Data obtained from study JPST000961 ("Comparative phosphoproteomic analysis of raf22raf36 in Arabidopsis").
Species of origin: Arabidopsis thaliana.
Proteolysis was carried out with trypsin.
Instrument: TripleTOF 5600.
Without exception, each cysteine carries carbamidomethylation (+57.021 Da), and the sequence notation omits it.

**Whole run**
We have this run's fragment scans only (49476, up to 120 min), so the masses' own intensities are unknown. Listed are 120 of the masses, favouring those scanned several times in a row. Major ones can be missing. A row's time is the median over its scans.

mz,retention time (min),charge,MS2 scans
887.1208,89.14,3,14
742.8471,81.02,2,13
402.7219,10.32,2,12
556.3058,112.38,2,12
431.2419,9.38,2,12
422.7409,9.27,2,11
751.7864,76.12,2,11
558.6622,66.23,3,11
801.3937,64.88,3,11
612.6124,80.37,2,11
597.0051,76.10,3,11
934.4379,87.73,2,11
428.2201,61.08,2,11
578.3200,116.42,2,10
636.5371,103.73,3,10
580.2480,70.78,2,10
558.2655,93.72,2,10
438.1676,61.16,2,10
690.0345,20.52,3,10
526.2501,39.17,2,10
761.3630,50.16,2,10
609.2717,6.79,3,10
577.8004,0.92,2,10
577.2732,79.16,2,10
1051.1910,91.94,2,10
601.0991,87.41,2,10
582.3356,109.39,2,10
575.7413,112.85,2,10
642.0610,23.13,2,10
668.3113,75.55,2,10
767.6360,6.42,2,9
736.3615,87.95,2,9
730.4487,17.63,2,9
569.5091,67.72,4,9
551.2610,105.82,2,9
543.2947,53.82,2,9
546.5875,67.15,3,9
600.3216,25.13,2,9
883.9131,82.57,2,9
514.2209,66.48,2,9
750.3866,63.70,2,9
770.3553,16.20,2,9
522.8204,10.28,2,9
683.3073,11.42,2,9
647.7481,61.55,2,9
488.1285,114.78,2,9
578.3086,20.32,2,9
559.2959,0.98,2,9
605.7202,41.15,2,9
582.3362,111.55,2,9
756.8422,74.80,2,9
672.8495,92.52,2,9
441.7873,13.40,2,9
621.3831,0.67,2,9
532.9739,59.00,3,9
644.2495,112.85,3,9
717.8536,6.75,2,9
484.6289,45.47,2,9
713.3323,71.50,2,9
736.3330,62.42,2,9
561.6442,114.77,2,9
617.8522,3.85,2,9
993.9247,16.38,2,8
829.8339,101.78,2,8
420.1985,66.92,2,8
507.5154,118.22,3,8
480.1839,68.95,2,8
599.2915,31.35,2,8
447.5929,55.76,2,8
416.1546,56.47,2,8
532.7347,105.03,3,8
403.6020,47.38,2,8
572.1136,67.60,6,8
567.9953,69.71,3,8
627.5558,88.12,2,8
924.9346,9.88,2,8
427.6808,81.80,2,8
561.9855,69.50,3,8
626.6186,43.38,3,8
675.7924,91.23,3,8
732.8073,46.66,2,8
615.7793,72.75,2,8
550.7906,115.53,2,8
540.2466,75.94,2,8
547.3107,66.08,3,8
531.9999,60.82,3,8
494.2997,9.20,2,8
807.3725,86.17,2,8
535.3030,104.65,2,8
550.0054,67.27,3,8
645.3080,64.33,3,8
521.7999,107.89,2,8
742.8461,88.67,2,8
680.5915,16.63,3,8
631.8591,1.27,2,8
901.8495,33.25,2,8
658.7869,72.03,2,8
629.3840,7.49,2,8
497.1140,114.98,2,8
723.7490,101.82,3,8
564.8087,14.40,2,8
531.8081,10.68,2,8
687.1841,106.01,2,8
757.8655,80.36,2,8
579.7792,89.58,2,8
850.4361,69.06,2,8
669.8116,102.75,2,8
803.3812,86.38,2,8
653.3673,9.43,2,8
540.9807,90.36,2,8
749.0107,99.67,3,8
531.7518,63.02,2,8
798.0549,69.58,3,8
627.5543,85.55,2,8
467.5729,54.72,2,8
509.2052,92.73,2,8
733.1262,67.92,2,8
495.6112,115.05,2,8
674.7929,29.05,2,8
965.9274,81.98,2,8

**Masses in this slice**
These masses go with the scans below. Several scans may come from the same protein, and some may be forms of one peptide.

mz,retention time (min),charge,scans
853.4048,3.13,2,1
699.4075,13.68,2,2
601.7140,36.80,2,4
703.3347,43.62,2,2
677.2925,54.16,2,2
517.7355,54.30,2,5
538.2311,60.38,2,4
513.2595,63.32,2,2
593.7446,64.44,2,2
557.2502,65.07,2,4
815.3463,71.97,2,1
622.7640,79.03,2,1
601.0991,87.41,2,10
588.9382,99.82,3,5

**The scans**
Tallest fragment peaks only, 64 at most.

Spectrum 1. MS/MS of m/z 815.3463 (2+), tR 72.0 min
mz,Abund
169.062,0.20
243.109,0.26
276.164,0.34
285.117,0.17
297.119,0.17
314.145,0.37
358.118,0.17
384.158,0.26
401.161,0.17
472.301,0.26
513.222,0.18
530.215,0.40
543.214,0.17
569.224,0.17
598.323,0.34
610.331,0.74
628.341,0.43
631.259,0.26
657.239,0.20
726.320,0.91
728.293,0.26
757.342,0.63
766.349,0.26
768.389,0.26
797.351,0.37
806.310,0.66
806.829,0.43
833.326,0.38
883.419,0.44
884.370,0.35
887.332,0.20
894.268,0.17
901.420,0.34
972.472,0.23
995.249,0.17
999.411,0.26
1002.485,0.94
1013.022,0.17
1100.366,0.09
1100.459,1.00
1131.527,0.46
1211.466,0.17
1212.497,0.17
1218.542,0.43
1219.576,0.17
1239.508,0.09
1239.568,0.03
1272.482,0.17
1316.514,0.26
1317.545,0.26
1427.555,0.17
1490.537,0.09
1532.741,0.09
Ion assignments: [(169.062, "b2-NH3"), (243.109, "internal NQ"), (276.164, "y2"), (297.119, "b3-NH3"), (314.145, "b3"), (384.158, "b4-NH3"), (530.215, "b5"), (628.341, "y6-H3PO4"), (631.259, "b6"), (726.320, "y6"), (728.293, "b7-H2O"), (766.349, "prec-H3PO4(2+)"), (797.351, "y7"), (806.829, "prec-NH3(2+)"), (833.326, "b8"), (884.370, "y8"), (887.332, "b9-NH3"), (901.420, "y9-H3PO4"), (999.411, "y9"), (1002.485, "y10-H3PO4"), (1100.459, "y10"), (1131.527, "y11-H3PO4"), (1211.466, "y11-H2O"), (1212.497, "y11-NH3"), (1218.542, "y12-H3PO4"), (1316.514, "y12"), (1427.555, "y13-NH3")]
Hits: {"ANQSETDSASS[Phospho]PVTR": "favoured, 75%", "ANQSETDSASSPVT[Phospho]R": "outside chance, 10%"}
Localization is not certain.
Source protein: Serine aminopeptidase S33 domain-containing protein (At3g23540, A0A5S9XFC1)

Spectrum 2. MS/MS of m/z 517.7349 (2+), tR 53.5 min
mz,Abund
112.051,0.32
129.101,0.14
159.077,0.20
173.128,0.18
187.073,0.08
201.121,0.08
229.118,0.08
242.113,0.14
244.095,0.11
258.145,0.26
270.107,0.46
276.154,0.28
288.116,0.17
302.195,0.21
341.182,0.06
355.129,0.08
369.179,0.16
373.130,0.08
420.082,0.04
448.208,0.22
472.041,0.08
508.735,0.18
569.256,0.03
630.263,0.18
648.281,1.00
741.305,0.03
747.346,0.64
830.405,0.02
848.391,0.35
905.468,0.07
Ion assignments: [(129.101, "y1-H2O"), (159.077, "a2"), (173.128, "internal TV-CO"), (187.073, "b2"), (201.121, "internal TV"), (229.118, "internal VE"), (258.145, "y2-H2O"), (270.107, "b3-H2O"), (276.154, "y2"), (288.116, "b3"), (369.179, "b4-H2O"), (373.130, "internal EAGD"), (448.208, "y4"), (508.735, "prec-H2O(2+)"), (569.256, "b6-H2O"), (630.263, "y6-H2O"), (648.281, "y6"), (741.305, "b8-H2O"), (747.346, "y7"), (830.405, "y8-H2O"), (848.391, "y8")]
Hits: {"DATVEAGDEK": "secure, 99%"}
Source protein: Probable galactinol--sucrose galactosyltransferase 6 (RFS6, Q8RX87)

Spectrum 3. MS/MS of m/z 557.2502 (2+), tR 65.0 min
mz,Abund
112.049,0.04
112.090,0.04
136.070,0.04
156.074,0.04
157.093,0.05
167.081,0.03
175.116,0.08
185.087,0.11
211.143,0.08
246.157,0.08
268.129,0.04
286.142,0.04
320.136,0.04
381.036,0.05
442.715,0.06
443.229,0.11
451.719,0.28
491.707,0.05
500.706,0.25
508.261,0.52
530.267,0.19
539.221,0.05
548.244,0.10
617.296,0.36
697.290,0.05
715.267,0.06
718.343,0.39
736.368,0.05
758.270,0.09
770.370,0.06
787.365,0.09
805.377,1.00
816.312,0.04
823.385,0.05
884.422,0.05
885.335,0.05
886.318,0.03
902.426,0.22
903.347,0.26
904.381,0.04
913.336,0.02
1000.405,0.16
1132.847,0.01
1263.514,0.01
Ion assignments: [(175.116, "y1"), (211.143, "b2"), (246.157, "y2"), (443.229, "y4-H3PO4"), (451.719, "y9-H3PO4(2+)"), (491.707, "y9-H2O(2+)"), (500.706, "y9(2+)"), (508.261, "prec-H3PO4(2+)"), (530.267, "y5-H3PO4"), (548.244, "prec-H2O(2+)"), (617.296, "y6-H3PO4"), (715.267, "y6"), (718.343, "y7-H3PO4"), (770.370, "b8-H3PO4"), (805.377, "y8-H3PO4"), (816.312, "y7"), (885.335, "y8-H2O"), (886.318, "y8-NH3"), (902.426, "y9-H3PO4"), (903.347, "y8"), (1000.405, "y9")]
Hits: {"IPSTSSQS[Phospho]AR": "favoured, 80%", "IPSTSS[Phospho]QSAR": "outside chance, 20%"}
Localization is not certain.
Source protein: Auxilin-related protein 2 (At4g12770, Q0WQ57) (or a close relative)

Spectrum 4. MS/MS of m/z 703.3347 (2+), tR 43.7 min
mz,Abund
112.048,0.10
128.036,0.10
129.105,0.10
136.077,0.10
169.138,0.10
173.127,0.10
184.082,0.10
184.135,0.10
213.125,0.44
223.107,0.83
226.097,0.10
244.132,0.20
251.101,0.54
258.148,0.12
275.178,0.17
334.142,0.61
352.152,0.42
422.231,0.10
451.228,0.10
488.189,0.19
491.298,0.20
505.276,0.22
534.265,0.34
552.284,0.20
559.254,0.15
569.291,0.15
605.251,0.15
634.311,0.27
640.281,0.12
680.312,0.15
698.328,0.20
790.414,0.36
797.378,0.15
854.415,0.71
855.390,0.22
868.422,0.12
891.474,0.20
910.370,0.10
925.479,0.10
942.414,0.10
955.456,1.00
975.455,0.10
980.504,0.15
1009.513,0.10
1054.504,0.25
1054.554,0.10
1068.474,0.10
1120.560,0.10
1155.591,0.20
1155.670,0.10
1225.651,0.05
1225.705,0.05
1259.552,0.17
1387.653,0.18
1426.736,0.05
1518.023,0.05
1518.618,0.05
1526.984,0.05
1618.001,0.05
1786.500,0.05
Ion assignments: [(136.077, "immonium Y"), (223.107, "a2"), (251.101, "b2"), (258.148, "y2-NH3"), (334.142, "b3-H2O"), (352.152, "b3"), (505.276, "y4-CH4SO"), (534.265, "b5-H2O"), (569.291, "y10-H2O(2+)"), (680.312, "y5-H2O"), (698.328, "y5"), (790.414, "y7-CH4SO"), (797.378, "y6"), (854.415, "y7"), (955.456, "y8"), (1054.504, "y9"), (1155.591, "y10"), (1259.552, "b11")]
Hits: {"SYTVTGVEM[Oxidation]FQK": "secure, 99%"}
Source protein: Elongation factor Tu, chloroplastic (TUFA, P17745)

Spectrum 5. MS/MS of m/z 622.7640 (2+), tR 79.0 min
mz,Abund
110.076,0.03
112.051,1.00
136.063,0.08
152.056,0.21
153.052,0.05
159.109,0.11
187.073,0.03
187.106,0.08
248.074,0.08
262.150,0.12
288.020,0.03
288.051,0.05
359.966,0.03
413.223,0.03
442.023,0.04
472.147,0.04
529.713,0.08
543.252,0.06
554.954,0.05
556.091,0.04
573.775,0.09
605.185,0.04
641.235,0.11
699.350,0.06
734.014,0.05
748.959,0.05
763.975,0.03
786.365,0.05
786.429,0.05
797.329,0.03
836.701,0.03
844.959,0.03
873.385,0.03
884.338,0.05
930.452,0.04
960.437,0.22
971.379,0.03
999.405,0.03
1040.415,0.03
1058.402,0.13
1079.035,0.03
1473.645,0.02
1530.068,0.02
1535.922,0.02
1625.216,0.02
Ion assignments: [(187.106, "b2"), (262.150, "y2"), (529.713, "y10(2+)"), (543.252, "y5-H3PO4"), (573.775, "prec-H3PO4(2+)"), (641.235, "y5"), (699.350, "y7-H3PO4"), (786.365, "y8-H3PO4"), (797.329, "y7"), (884.338, "y8"), (960.437, "y10-H3PO4"), (971.379, "y9"), (1040.415, "y10-H2O"), (1058.402, "y10")]
Hits: {"SVSSSGVS[Phospho]PDSR": "secure, 99%"}
Source protein: Protein SOSEKI 3 (SOK3, Q8GYT8)

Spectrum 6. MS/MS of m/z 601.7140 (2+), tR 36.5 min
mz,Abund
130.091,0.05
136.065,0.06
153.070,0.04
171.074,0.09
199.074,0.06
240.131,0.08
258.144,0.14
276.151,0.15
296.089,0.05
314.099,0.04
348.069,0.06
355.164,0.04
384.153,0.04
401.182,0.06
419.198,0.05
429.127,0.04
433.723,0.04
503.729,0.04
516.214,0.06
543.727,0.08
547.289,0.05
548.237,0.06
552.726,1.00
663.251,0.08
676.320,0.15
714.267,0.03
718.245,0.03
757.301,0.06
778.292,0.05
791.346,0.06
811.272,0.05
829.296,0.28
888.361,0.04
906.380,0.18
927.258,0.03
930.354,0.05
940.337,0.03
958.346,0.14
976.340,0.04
Ion assignments: [(199.074, "b2-H3PO4"), (258.144, "y2-H2O"), (276.151, "y2"), (314.099, "b3-H3PO4"), (429.127, "b4-H3PO4"), (547.289, "y4"), (552.726, "prec-H3PO4(2+)"), (676.320, "y5"), (714.267, "b6-H3PO4"), (791.346, "y6"), (829.296, "b7-H3PO4"), (888.361, "y7-H2O"), (906.380, "y7"), (927.258, "b7"), (958.346, "b8-H3PO4")]
Hits: {"[Acetyl]-SS[Phospho]DDERDEK": "favoured, 65%", "[Acetyl]-S[Phospho]SDDERDEK": "outside chance, 35%"}
Localization is not certain.
Source protein: ERBB-3 BINDING PROTEIN 1 (EBP1, Q96327)

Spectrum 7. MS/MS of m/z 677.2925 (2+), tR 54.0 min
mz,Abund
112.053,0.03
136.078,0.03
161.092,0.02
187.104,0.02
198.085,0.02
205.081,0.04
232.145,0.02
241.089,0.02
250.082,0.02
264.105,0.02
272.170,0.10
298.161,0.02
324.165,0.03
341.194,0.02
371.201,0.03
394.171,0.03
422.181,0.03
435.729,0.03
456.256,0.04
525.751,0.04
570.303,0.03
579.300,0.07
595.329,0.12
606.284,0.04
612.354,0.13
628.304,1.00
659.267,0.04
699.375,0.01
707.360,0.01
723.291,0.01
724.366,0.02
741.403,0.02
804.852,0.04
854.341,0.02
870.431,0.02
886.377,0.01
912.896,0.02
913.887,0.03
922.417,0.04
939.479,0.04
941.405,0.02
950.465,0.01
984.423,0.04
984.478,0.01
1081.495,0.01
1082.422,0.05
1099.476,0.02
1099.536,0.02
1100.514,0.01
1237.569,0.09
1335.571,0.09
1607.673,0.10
Ion assignments: [(161.092, "a2"), (272.170, "y2"), (341.194, "internal PSR"), (371.201, "y6(2+)"), (435.729, "y7(2+)"), (595.329, "y5-NH3"), (612.354, "y5"), (628.304, "prec-H3PO4(2+)"), (724.366, "y6-NH3"), (741.403, "y6"), (870.431, "y7"), (939.479, "y8-H3PO4"), (984.423, "b9-H3PO4"), (1081.495, "b10-H3PO4"), (1082.422, "b9")]
Hits: {"TSQS[Phospho]EEPSRPR": "outside chance, 35%", "T[Phospho]SQSEEPSRPR": "outside chance, 35%", "TS[Phospho]QSEEPSRPR": "outside chance, 25%"}
Localization is not certain.
Source protein: U1 small nuclear ribonucleoprotein 70 kDa (RNU1, Q42404)

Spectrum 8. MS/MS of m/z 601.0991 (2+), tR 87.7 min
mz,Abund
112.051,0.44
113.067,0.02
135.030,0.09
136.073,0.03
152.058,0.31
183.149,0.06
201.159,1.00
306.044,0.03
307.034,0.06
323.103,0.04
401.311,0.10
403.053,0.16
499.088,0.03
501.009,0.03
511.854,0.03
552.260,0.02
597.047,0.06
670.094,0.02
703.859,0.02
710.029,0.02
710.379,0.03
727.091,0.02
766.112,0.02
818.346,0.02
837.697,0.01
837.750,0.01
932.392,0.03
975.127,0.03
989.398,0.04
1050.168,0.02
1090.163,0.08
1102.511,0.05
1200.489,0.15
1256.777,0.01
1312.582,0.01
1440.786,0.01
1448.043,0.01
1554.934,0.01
Ion assignments: none
Hits: unassigned

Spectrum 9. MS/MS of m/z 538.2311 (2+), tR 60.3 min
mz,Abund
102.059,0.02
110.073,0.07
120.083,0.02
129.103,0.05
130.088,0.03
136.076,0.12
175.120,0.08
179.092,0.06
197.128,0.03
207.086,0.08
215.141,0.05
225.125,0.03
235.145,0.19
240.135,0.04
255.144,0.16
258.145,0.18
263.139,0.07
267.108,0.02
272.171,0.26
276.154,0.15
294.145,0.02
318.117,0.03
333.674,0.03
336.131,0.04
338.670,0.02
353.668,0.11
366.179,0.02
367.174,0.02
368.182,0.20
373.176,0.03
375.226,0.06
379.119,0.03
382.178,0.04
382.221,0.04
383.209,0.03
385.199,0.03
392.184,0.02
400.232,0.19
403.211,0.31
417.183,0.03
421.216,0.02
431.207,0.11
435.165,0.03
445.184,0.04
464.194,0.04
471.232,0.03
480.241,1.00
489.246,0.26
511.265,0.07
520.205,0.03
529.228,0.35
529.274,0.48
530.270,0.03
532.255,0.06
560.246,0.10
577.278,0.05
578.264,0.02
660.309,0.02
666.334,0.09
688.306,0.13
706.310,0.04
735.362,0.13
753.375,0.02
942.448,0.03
Ion assignments: [(110.073, "immonium H"), (175.120, "y1"), (215.141, "a2"), (225.125, "b2-H2O"), (255.144, "y2-NH3"), (267.108, "internal HE"), (272.171, "y2"), (333.674, "y5(2+)"), (368.182, "y6-H3PO4(2+)"), (382.221, "y3-H2O"), (383.209, "y3-NH3"), (400.232, "y3"), (489.246, "prec-H3PO4(2+)"), (511.265, "y4-H2O"), (529.228, "prec-H2O(2+)"), (529.274, "y4"), (578.264, "b5-H3PO4"), (666.334, "y5"), (735.362, "y6-H3PO4")]
Hits: {"ELS[Phospho]HEQPR": "secure, 99%"}
Source protein: U1 small nuclear ribonucleoprotein 70 kDa (RNU1, Q42404)

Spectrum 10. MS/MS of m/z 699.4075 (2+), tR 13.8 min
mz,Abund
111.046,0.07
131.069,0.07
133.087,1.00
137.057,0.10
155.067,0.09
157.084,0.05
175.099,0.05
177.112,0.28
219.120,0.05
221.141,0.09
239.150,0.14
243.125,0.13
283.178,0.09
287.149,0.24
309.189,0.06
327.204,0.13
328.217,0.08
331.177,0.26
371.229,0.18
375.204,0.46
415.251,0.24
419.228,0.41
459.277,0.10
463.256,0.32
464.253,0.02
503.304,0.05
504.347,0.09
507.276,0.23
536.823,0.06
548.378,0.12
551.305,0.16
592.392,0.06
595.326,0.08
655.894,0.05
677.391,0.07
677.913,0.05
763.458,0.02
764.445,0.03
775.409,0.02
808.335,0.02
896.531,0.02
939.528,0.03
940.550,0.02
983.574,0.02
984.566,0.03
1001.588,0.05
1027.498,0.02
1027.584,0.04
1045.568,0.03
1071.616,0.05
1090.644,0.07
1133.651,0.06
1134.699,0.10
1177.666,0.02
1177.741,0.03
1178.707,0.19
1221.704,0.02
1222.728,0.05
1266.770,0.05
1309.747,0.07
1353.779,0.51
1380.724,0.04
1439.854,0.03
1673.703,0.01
Ion assignments: none
Hits: no reliable match

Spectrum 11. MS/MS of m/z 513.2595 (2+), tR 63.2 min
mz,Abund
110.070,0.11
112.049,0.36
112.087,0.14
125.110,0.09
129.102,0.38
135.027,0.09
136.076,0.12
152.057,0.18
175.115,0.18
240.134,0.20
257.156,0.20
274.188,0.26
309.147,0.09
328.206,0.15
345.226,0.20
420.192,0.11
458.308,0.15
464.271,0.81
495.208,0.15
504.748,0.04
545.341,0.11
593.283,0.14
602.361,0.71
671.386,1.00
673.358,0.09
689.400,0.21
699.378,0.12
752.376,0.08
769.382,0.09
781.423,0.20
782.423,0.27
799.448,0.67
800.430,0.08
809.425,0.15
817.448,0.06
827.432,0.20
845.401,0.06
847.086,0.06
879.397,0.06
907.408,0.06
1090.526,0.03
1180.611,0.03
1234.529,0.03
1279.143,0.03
Ion assignments: [(112.087, "immonium R-NH3"), (240.134, "b2-NH3"), (257.156, "b2"), (274.188, "y2"), (345.226, "y3"), (458.308, "y4"), (464.271, "prec-H3PO4(2+)"), (504.748, "prec-NH3(2+)"), (545.341, "y5"), (602.361, "y6"), (671.386, "y7-H3PO4"), (799.448, "y8-H3PO4"), (879.397, "y8-H2O")]
Hits: {"KQS[Phospho]GSLAVR": "secure, 99%"}
Source protein: V-type proton ATPase subunit C (VHA-C, Q9SDS7)

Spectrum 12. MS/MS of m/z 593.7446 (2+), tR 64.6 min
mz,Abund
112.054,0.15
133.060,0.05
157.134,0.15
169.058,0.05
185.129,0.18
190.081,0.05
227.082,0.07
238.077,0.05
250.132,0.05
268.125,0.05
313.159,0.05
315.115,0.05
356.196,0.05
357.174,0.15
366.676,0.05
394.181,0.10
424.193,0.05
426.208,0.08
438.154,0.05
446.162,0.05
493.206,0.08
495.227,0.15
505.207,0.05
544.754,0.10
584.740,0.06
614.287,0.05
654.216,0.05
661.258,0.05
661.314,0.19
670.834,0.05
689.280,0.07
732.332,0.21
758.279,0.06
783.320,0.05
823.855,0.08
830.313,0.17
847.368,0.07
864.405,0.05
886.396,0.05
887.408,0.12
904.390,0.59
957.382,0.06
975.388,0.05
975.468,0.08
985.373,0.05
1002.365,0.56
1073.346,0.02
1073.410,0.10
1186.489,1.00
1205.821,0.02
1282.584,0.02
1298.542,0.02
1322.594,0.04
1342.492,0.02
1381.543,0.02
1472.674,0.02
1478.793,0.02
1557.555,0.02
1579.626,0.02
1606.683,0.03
Ion assignments: [(157.134, "a2"), (185.129, "b2"), (357.174, "b4"), (366.676, "y7-H3PO4(2+)"), (394.181, "y3"), (424.193, "y8-H3PO4(2+)"), (495.227, "y4"), (544.754, "prec-H3PO4(2+)"), (584.740, "prec-H2O(2+)"), (661.314, "y6-H3PO4"), (732.332, "y7-H3PO4"), (830.313, "y7"), (847.368, "y8-H3PO4"), (904.390, "y9-H3PO4"), (1002.365, "y9"), (1073.410, "y10"), (1186.489, "prec")]
Hits: {"LAGDAS[Phospho]PTCSK": "secure, 98%"}
Source protein: Protein SCAR2 (SCAR2, Q5XPJ9)

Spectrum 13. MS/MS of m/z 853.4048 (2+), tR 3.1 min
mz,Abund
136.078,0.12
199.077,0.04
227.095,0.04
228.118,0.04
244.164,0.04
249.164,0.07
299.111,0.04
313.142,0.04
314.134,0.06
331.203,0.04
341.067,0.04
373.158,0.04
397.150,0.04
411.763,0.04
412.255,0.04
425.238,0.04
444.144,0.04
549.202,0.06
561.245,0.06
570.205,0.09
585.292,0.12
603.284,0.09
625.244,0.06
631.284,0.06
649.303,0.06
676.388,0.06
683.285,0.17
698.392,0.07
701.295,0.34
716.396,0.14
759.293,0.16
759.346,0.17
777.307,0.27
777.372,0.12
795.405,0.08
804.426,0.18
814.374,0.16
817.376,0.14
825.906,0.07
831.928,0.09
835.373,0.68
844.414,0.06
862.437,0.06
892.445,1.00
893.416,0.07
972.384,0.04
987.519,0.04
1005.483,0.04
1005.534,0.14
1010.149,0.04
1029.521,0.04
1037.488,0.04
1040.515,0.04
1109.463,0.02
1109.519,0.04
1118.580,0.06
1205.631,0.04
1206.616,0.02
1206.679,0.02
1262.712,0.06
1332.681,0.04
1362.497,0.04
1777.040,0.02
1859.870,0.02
Ion assignments: [(136.078, "immonium Y"), (244.164, "y2"), (249.164, "a2"), (314.134, "internal PES"), (331.203, "y3"), (444.144, "b3"), (570.205, "b5-H2O"), (683.285, "b6-H2O"), (701.295, "b6"), (716.396, "b7-H3PO4"), (777.372, "y7-H2O"), (804.426, "prec-H3PO4(2+)"), (814.374, "b7"), (844.414, "prec-H2O(2+)"), (892.445, "y8"), (893.416, "b8-H2O"), (987.519, "y9-H2O"), (1005.534, "y9"), (1029.521, "b10-H3PO4"), (1205.631, "y11")]
Hits: {"YLS[Phospho]GSIIPESTFSPK": "probable, 90%"}
Source protein: Protein kinase domain-containing protein (At5g14720, A0A384KAM9)

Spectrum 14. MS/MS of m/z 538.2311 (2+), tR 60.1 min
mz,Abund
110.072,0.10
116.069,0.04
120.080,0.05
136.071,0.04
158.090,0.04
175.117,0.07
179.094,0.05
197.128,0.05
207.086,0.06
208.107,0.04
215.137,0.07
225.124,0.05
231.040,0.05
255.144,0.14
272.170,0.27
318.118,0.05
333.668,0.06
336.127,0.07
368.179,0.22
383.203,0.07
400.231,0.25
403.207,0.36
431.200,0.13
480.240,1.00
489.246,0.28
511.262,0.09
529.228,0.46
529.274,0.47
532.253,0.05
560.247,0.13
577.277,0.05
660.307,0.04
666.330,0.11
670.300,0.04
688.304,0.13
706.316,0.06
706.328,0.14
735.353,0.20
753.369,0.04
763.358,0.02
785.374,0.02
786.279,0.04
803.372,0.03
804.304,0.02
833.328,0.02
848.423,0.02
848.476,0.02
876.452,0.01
Same precursor as scan 9 and at about the same time. Shared peaks include that scan's y1, y2, y3, y4, y5 and y5(2+).
Ion assignments: [(110.072, "immonium H"), (158.090, "y1-NH3"), (175.117, "y1"), (215.137, "a2"), (225.124, "b2-H2O"), (255.144, "y2-NH3"), (272.170, "y2"), (333.668, "y5(2+)"), (368.179, "y6-H3PO4(2+)"), (383.203, "y3-NH3"), (400.231, "y3"), (489.246, "prec-H3PO4(2+)"), (511.262, "y4-H2O"), (529.228, "prec-H2O(2+)"), (529.274, "y4"), (666.330, "y5"), (706.316, "b6-H3PO4"), (735.353, "y6-H3PO4"), (786.279, "b6-H2O"), (803.372, "b7-H3PO4"), (804.304, "b6"), (833.328, "y6"), (848.423, "y7-H3PO4")]
Hits: {"ELS[Phospho]HEQPR": "secure, 99%"}
Source protein: U1 small nuclear ribonucleoprotein 70 kDa (RNU1, Q42404)

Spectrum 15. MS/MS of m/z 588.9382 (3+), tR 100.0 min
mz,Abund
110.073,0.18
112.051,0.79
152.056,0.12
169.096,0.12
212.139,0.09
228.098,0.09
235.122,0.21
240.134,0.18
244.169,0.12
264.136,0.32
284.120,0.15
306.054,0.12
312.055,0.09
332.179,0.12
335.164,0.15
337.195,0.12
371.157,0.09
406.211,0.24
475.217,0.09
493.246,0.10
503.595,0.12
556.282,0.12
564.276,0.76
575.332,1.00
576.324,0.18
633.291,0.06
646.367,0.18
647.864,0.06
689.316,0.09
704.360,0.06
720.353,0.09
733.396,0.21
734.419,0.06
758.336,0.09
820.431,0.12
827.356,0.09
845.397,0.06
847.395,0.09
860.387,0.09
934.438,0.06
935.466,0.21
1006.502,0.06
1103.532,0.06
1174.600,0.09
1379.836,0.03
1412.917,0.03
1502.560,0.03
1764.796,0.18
Ion assignments: [(110.073, "immonium H"), (169.096, "internal PA"), (228.098, "b3-H3PO4"), (240.134, "internal PAA"), (244.169, "y2"), (371.157, "internal PADS"), (493.246, "b6-H3PO4"), (556.282, "prec-H3PO4(3+)"), (564.276, "b7-H3PO4"), (575.332, "y5"), (646.367, "y6"), (733.396, "y7"), (820.431, "y8"), (847.395, "b10-H3PO4"), (934.438, "b11-H3PO4"), (935.466, "y9"), (1006.502, "y10"), (1103.532, "y11"), (1174.600, "y12"), (1764.796, "prec")]
Hits: {"SAS[Phospho]PPAAPADSSAPPHPK": "uncertain, 60%", "S[Phospho]ASPPAAPADSSAPPHPK": "outside chance, 35%"}
Localization is not certain.
Source protein: Peroxisomal membrane protein PEX14 (PEX14, Q9FXT6)

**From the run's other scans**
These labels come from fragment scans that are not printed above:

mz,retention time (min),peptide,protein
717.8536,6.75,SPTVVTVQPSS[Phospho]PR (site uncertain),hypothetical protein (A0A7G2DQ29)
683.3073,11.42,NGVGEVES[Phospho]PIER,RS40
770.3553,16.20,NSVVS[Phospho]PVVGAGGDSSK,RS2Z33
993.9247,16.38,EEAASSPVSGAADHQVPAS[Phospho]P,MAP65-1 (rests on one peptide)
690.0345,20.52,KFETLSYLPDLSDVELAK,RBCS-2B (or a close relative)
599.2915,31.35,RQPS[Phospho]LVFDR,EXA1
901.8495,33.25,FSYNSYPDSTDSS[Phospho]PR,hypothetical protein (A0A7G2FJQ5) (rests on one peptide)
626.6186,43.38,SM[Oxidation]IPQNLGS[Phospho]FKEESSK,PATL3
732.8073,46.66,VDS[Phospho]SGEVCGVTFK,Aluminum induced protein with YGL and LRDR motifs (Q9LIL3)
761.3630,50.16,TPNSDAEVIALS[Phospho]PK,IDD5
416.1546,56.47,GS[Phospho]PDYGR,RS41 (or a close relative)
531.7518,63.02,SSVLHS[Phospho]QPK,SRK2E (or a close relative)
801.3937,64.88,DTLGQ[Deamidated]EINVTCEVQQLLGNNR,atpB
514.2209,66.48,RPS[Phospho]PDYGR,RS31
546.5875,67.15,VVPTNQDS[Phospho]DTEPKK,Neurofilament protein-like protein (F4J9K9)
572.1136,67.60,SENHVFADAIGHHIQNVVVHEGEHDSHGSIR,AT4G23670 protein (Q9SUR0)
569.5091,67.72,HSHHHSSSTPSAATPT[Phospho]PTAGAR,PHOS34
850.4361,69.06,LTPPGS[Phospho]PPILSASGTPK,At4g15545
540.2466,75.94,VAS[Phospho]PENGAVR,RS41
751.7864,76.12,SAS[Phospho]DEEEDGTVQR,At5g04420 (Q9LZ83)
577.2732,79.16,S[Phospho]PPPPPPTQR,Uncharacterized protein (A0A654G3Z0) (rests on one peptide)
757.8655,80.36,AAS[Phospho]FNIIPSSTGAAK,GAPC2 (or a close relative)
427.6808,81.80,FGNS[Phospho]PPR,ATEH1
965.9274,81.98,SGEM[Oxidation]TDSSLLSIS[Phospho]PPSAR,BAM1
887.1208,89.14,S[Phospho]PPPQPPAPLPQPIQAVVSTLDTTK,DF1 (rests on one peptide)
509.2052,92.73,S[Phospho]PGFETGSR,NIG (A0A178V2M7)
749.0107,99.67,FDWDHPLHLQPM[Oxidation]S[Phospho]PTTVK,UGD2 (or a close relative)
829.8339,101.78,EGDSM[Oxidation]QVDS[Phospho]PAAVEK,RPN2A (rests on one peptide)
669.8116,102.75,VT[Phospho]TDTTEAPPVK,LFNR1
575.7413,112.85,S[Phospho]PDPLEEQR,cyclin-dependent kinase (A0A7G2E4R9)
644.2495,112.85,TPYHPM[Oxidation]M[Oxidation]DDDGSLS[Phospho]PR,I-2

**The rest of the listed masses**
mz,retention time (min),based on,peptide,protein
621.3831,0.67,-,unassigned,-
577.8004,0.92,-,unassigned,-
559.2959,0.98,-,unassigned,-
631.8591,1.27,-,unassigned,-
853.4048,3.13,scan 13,YLS[Phospho]GSIIPESTFSPK,Protein kinase domain-containing protein (A0A384KAM9)
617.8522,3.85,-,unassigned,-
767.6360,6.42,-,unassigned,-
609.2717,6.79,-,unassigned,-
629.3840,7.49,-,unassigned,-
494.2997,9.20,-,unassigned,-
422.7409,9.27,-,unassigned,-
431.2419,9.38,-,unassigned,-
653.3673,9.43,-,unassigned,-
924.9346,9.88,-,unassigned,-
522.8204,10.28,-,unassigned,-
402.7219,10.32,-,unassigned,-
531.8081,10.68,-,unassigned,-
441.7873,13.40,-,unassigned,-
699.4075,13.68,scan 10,unassigned,-
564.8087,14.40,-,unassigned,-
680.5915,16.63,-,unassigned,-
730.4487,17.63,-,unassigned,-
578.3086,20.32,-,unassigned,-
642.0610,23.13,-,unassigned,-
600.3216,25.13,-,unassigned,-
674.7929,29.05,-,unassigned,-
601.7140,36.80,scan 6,[Acetyl]-SS[Phospho]DDERDEK (site uncertain),EBP1
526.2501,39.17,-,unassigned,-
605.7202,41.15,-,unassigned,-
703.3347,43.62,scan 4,SYTVTGVEM[Oxidation]FQK,TUFA
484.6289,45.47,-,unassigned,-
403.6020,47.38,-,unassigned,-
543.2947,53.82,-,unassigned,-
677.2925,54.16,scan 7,TSQS[Phospho]EEPSRPR (site uncertain),RNU1
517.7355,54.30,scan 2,DATVEAGDEK,RFS6
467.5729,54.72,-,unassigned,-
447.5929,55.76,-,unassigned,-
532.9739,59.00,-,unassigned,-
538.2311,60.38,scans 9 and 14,ELS[Phospho]HEQPR,RNU1
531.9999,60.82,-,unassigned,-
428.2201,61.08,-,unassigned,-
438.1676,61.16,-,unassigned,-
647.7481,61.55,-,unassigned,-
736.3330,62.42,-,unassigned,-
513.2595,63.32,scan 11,KQS[Phospho]GSLAVR,VHA-C
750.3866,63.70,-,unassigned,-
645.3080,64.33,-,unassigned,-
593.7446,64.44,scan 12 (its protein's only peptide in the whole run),LAGDAS[Phospho]PTCSK,SCAR2 (rests on one peptide)
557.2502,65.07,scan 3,IPSTSSQS[Phospho]AR (site uncertain),At4g12770 (or a close relative)
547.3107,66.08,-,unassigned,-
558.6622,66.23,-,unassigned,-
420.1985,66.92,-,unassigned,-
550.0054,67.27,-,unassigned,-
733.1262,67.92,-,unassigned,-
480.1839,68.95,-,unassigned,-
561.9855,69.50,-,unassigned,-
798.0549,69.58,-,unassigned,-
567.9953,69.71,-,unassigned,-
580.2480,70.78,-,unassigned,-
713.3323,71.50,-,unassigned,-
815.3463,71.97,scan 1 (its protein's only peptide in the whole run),ANQSETDSASS[Phospho]PVTR (site uncertain),Serine aminopeptidase S33 domain-containing protein (A0A5S9XFC1) (rests on one peptide)
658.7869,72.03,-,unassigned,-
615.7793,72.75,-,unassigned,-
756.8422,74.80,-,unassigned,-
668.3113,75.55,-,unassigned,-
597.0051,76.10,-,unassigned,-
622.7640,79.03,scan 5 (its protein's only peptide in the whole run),SVSSSGVS[Phospho]PDSR,SOK3 (rests on one peptide)
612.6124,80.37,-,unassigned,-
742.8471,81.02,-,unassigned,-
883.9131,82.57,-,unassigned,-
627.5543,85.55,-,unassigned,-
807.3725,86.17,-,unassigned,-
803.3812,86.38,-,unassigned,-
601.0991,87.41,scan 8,unassigned,-
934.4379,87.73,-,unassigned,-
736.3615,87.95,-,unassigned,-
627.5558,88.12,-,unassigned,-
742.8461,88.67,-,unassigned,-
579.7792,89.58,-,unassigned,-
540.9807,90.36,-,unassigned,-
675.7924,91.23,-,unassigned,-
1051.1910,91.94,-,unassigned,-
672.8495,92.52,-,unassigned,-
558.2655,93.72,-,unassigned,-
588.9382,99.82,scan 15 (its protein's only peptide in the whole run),SAS[Phospho]PPAAPADSSAPPHPK (site uncertain),PEX14 (rests on one peptide)
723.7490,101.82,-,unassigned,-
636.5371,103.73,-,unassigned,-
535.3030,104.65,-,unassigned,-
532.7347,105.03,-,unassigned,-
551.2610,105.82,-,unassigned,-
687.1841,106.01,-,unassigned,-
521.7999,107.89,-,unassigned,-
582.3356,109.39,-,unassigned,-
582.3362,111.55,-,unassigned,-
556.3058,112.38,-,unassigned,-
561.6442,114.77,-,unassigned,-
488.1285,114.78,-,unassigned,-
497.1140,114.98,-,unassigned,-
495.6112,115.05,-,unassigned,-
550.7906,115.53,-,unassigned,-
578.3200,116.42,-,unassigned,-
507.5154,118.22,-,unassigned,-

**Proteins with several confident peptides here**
- Scans 7, 9 and 14: 2 peptides of U1 small nuclear ribonucleoprotein 70 kDa (RNU1, Q42404). These scans cover residues 252-262 and 280-287 of its 427 residues.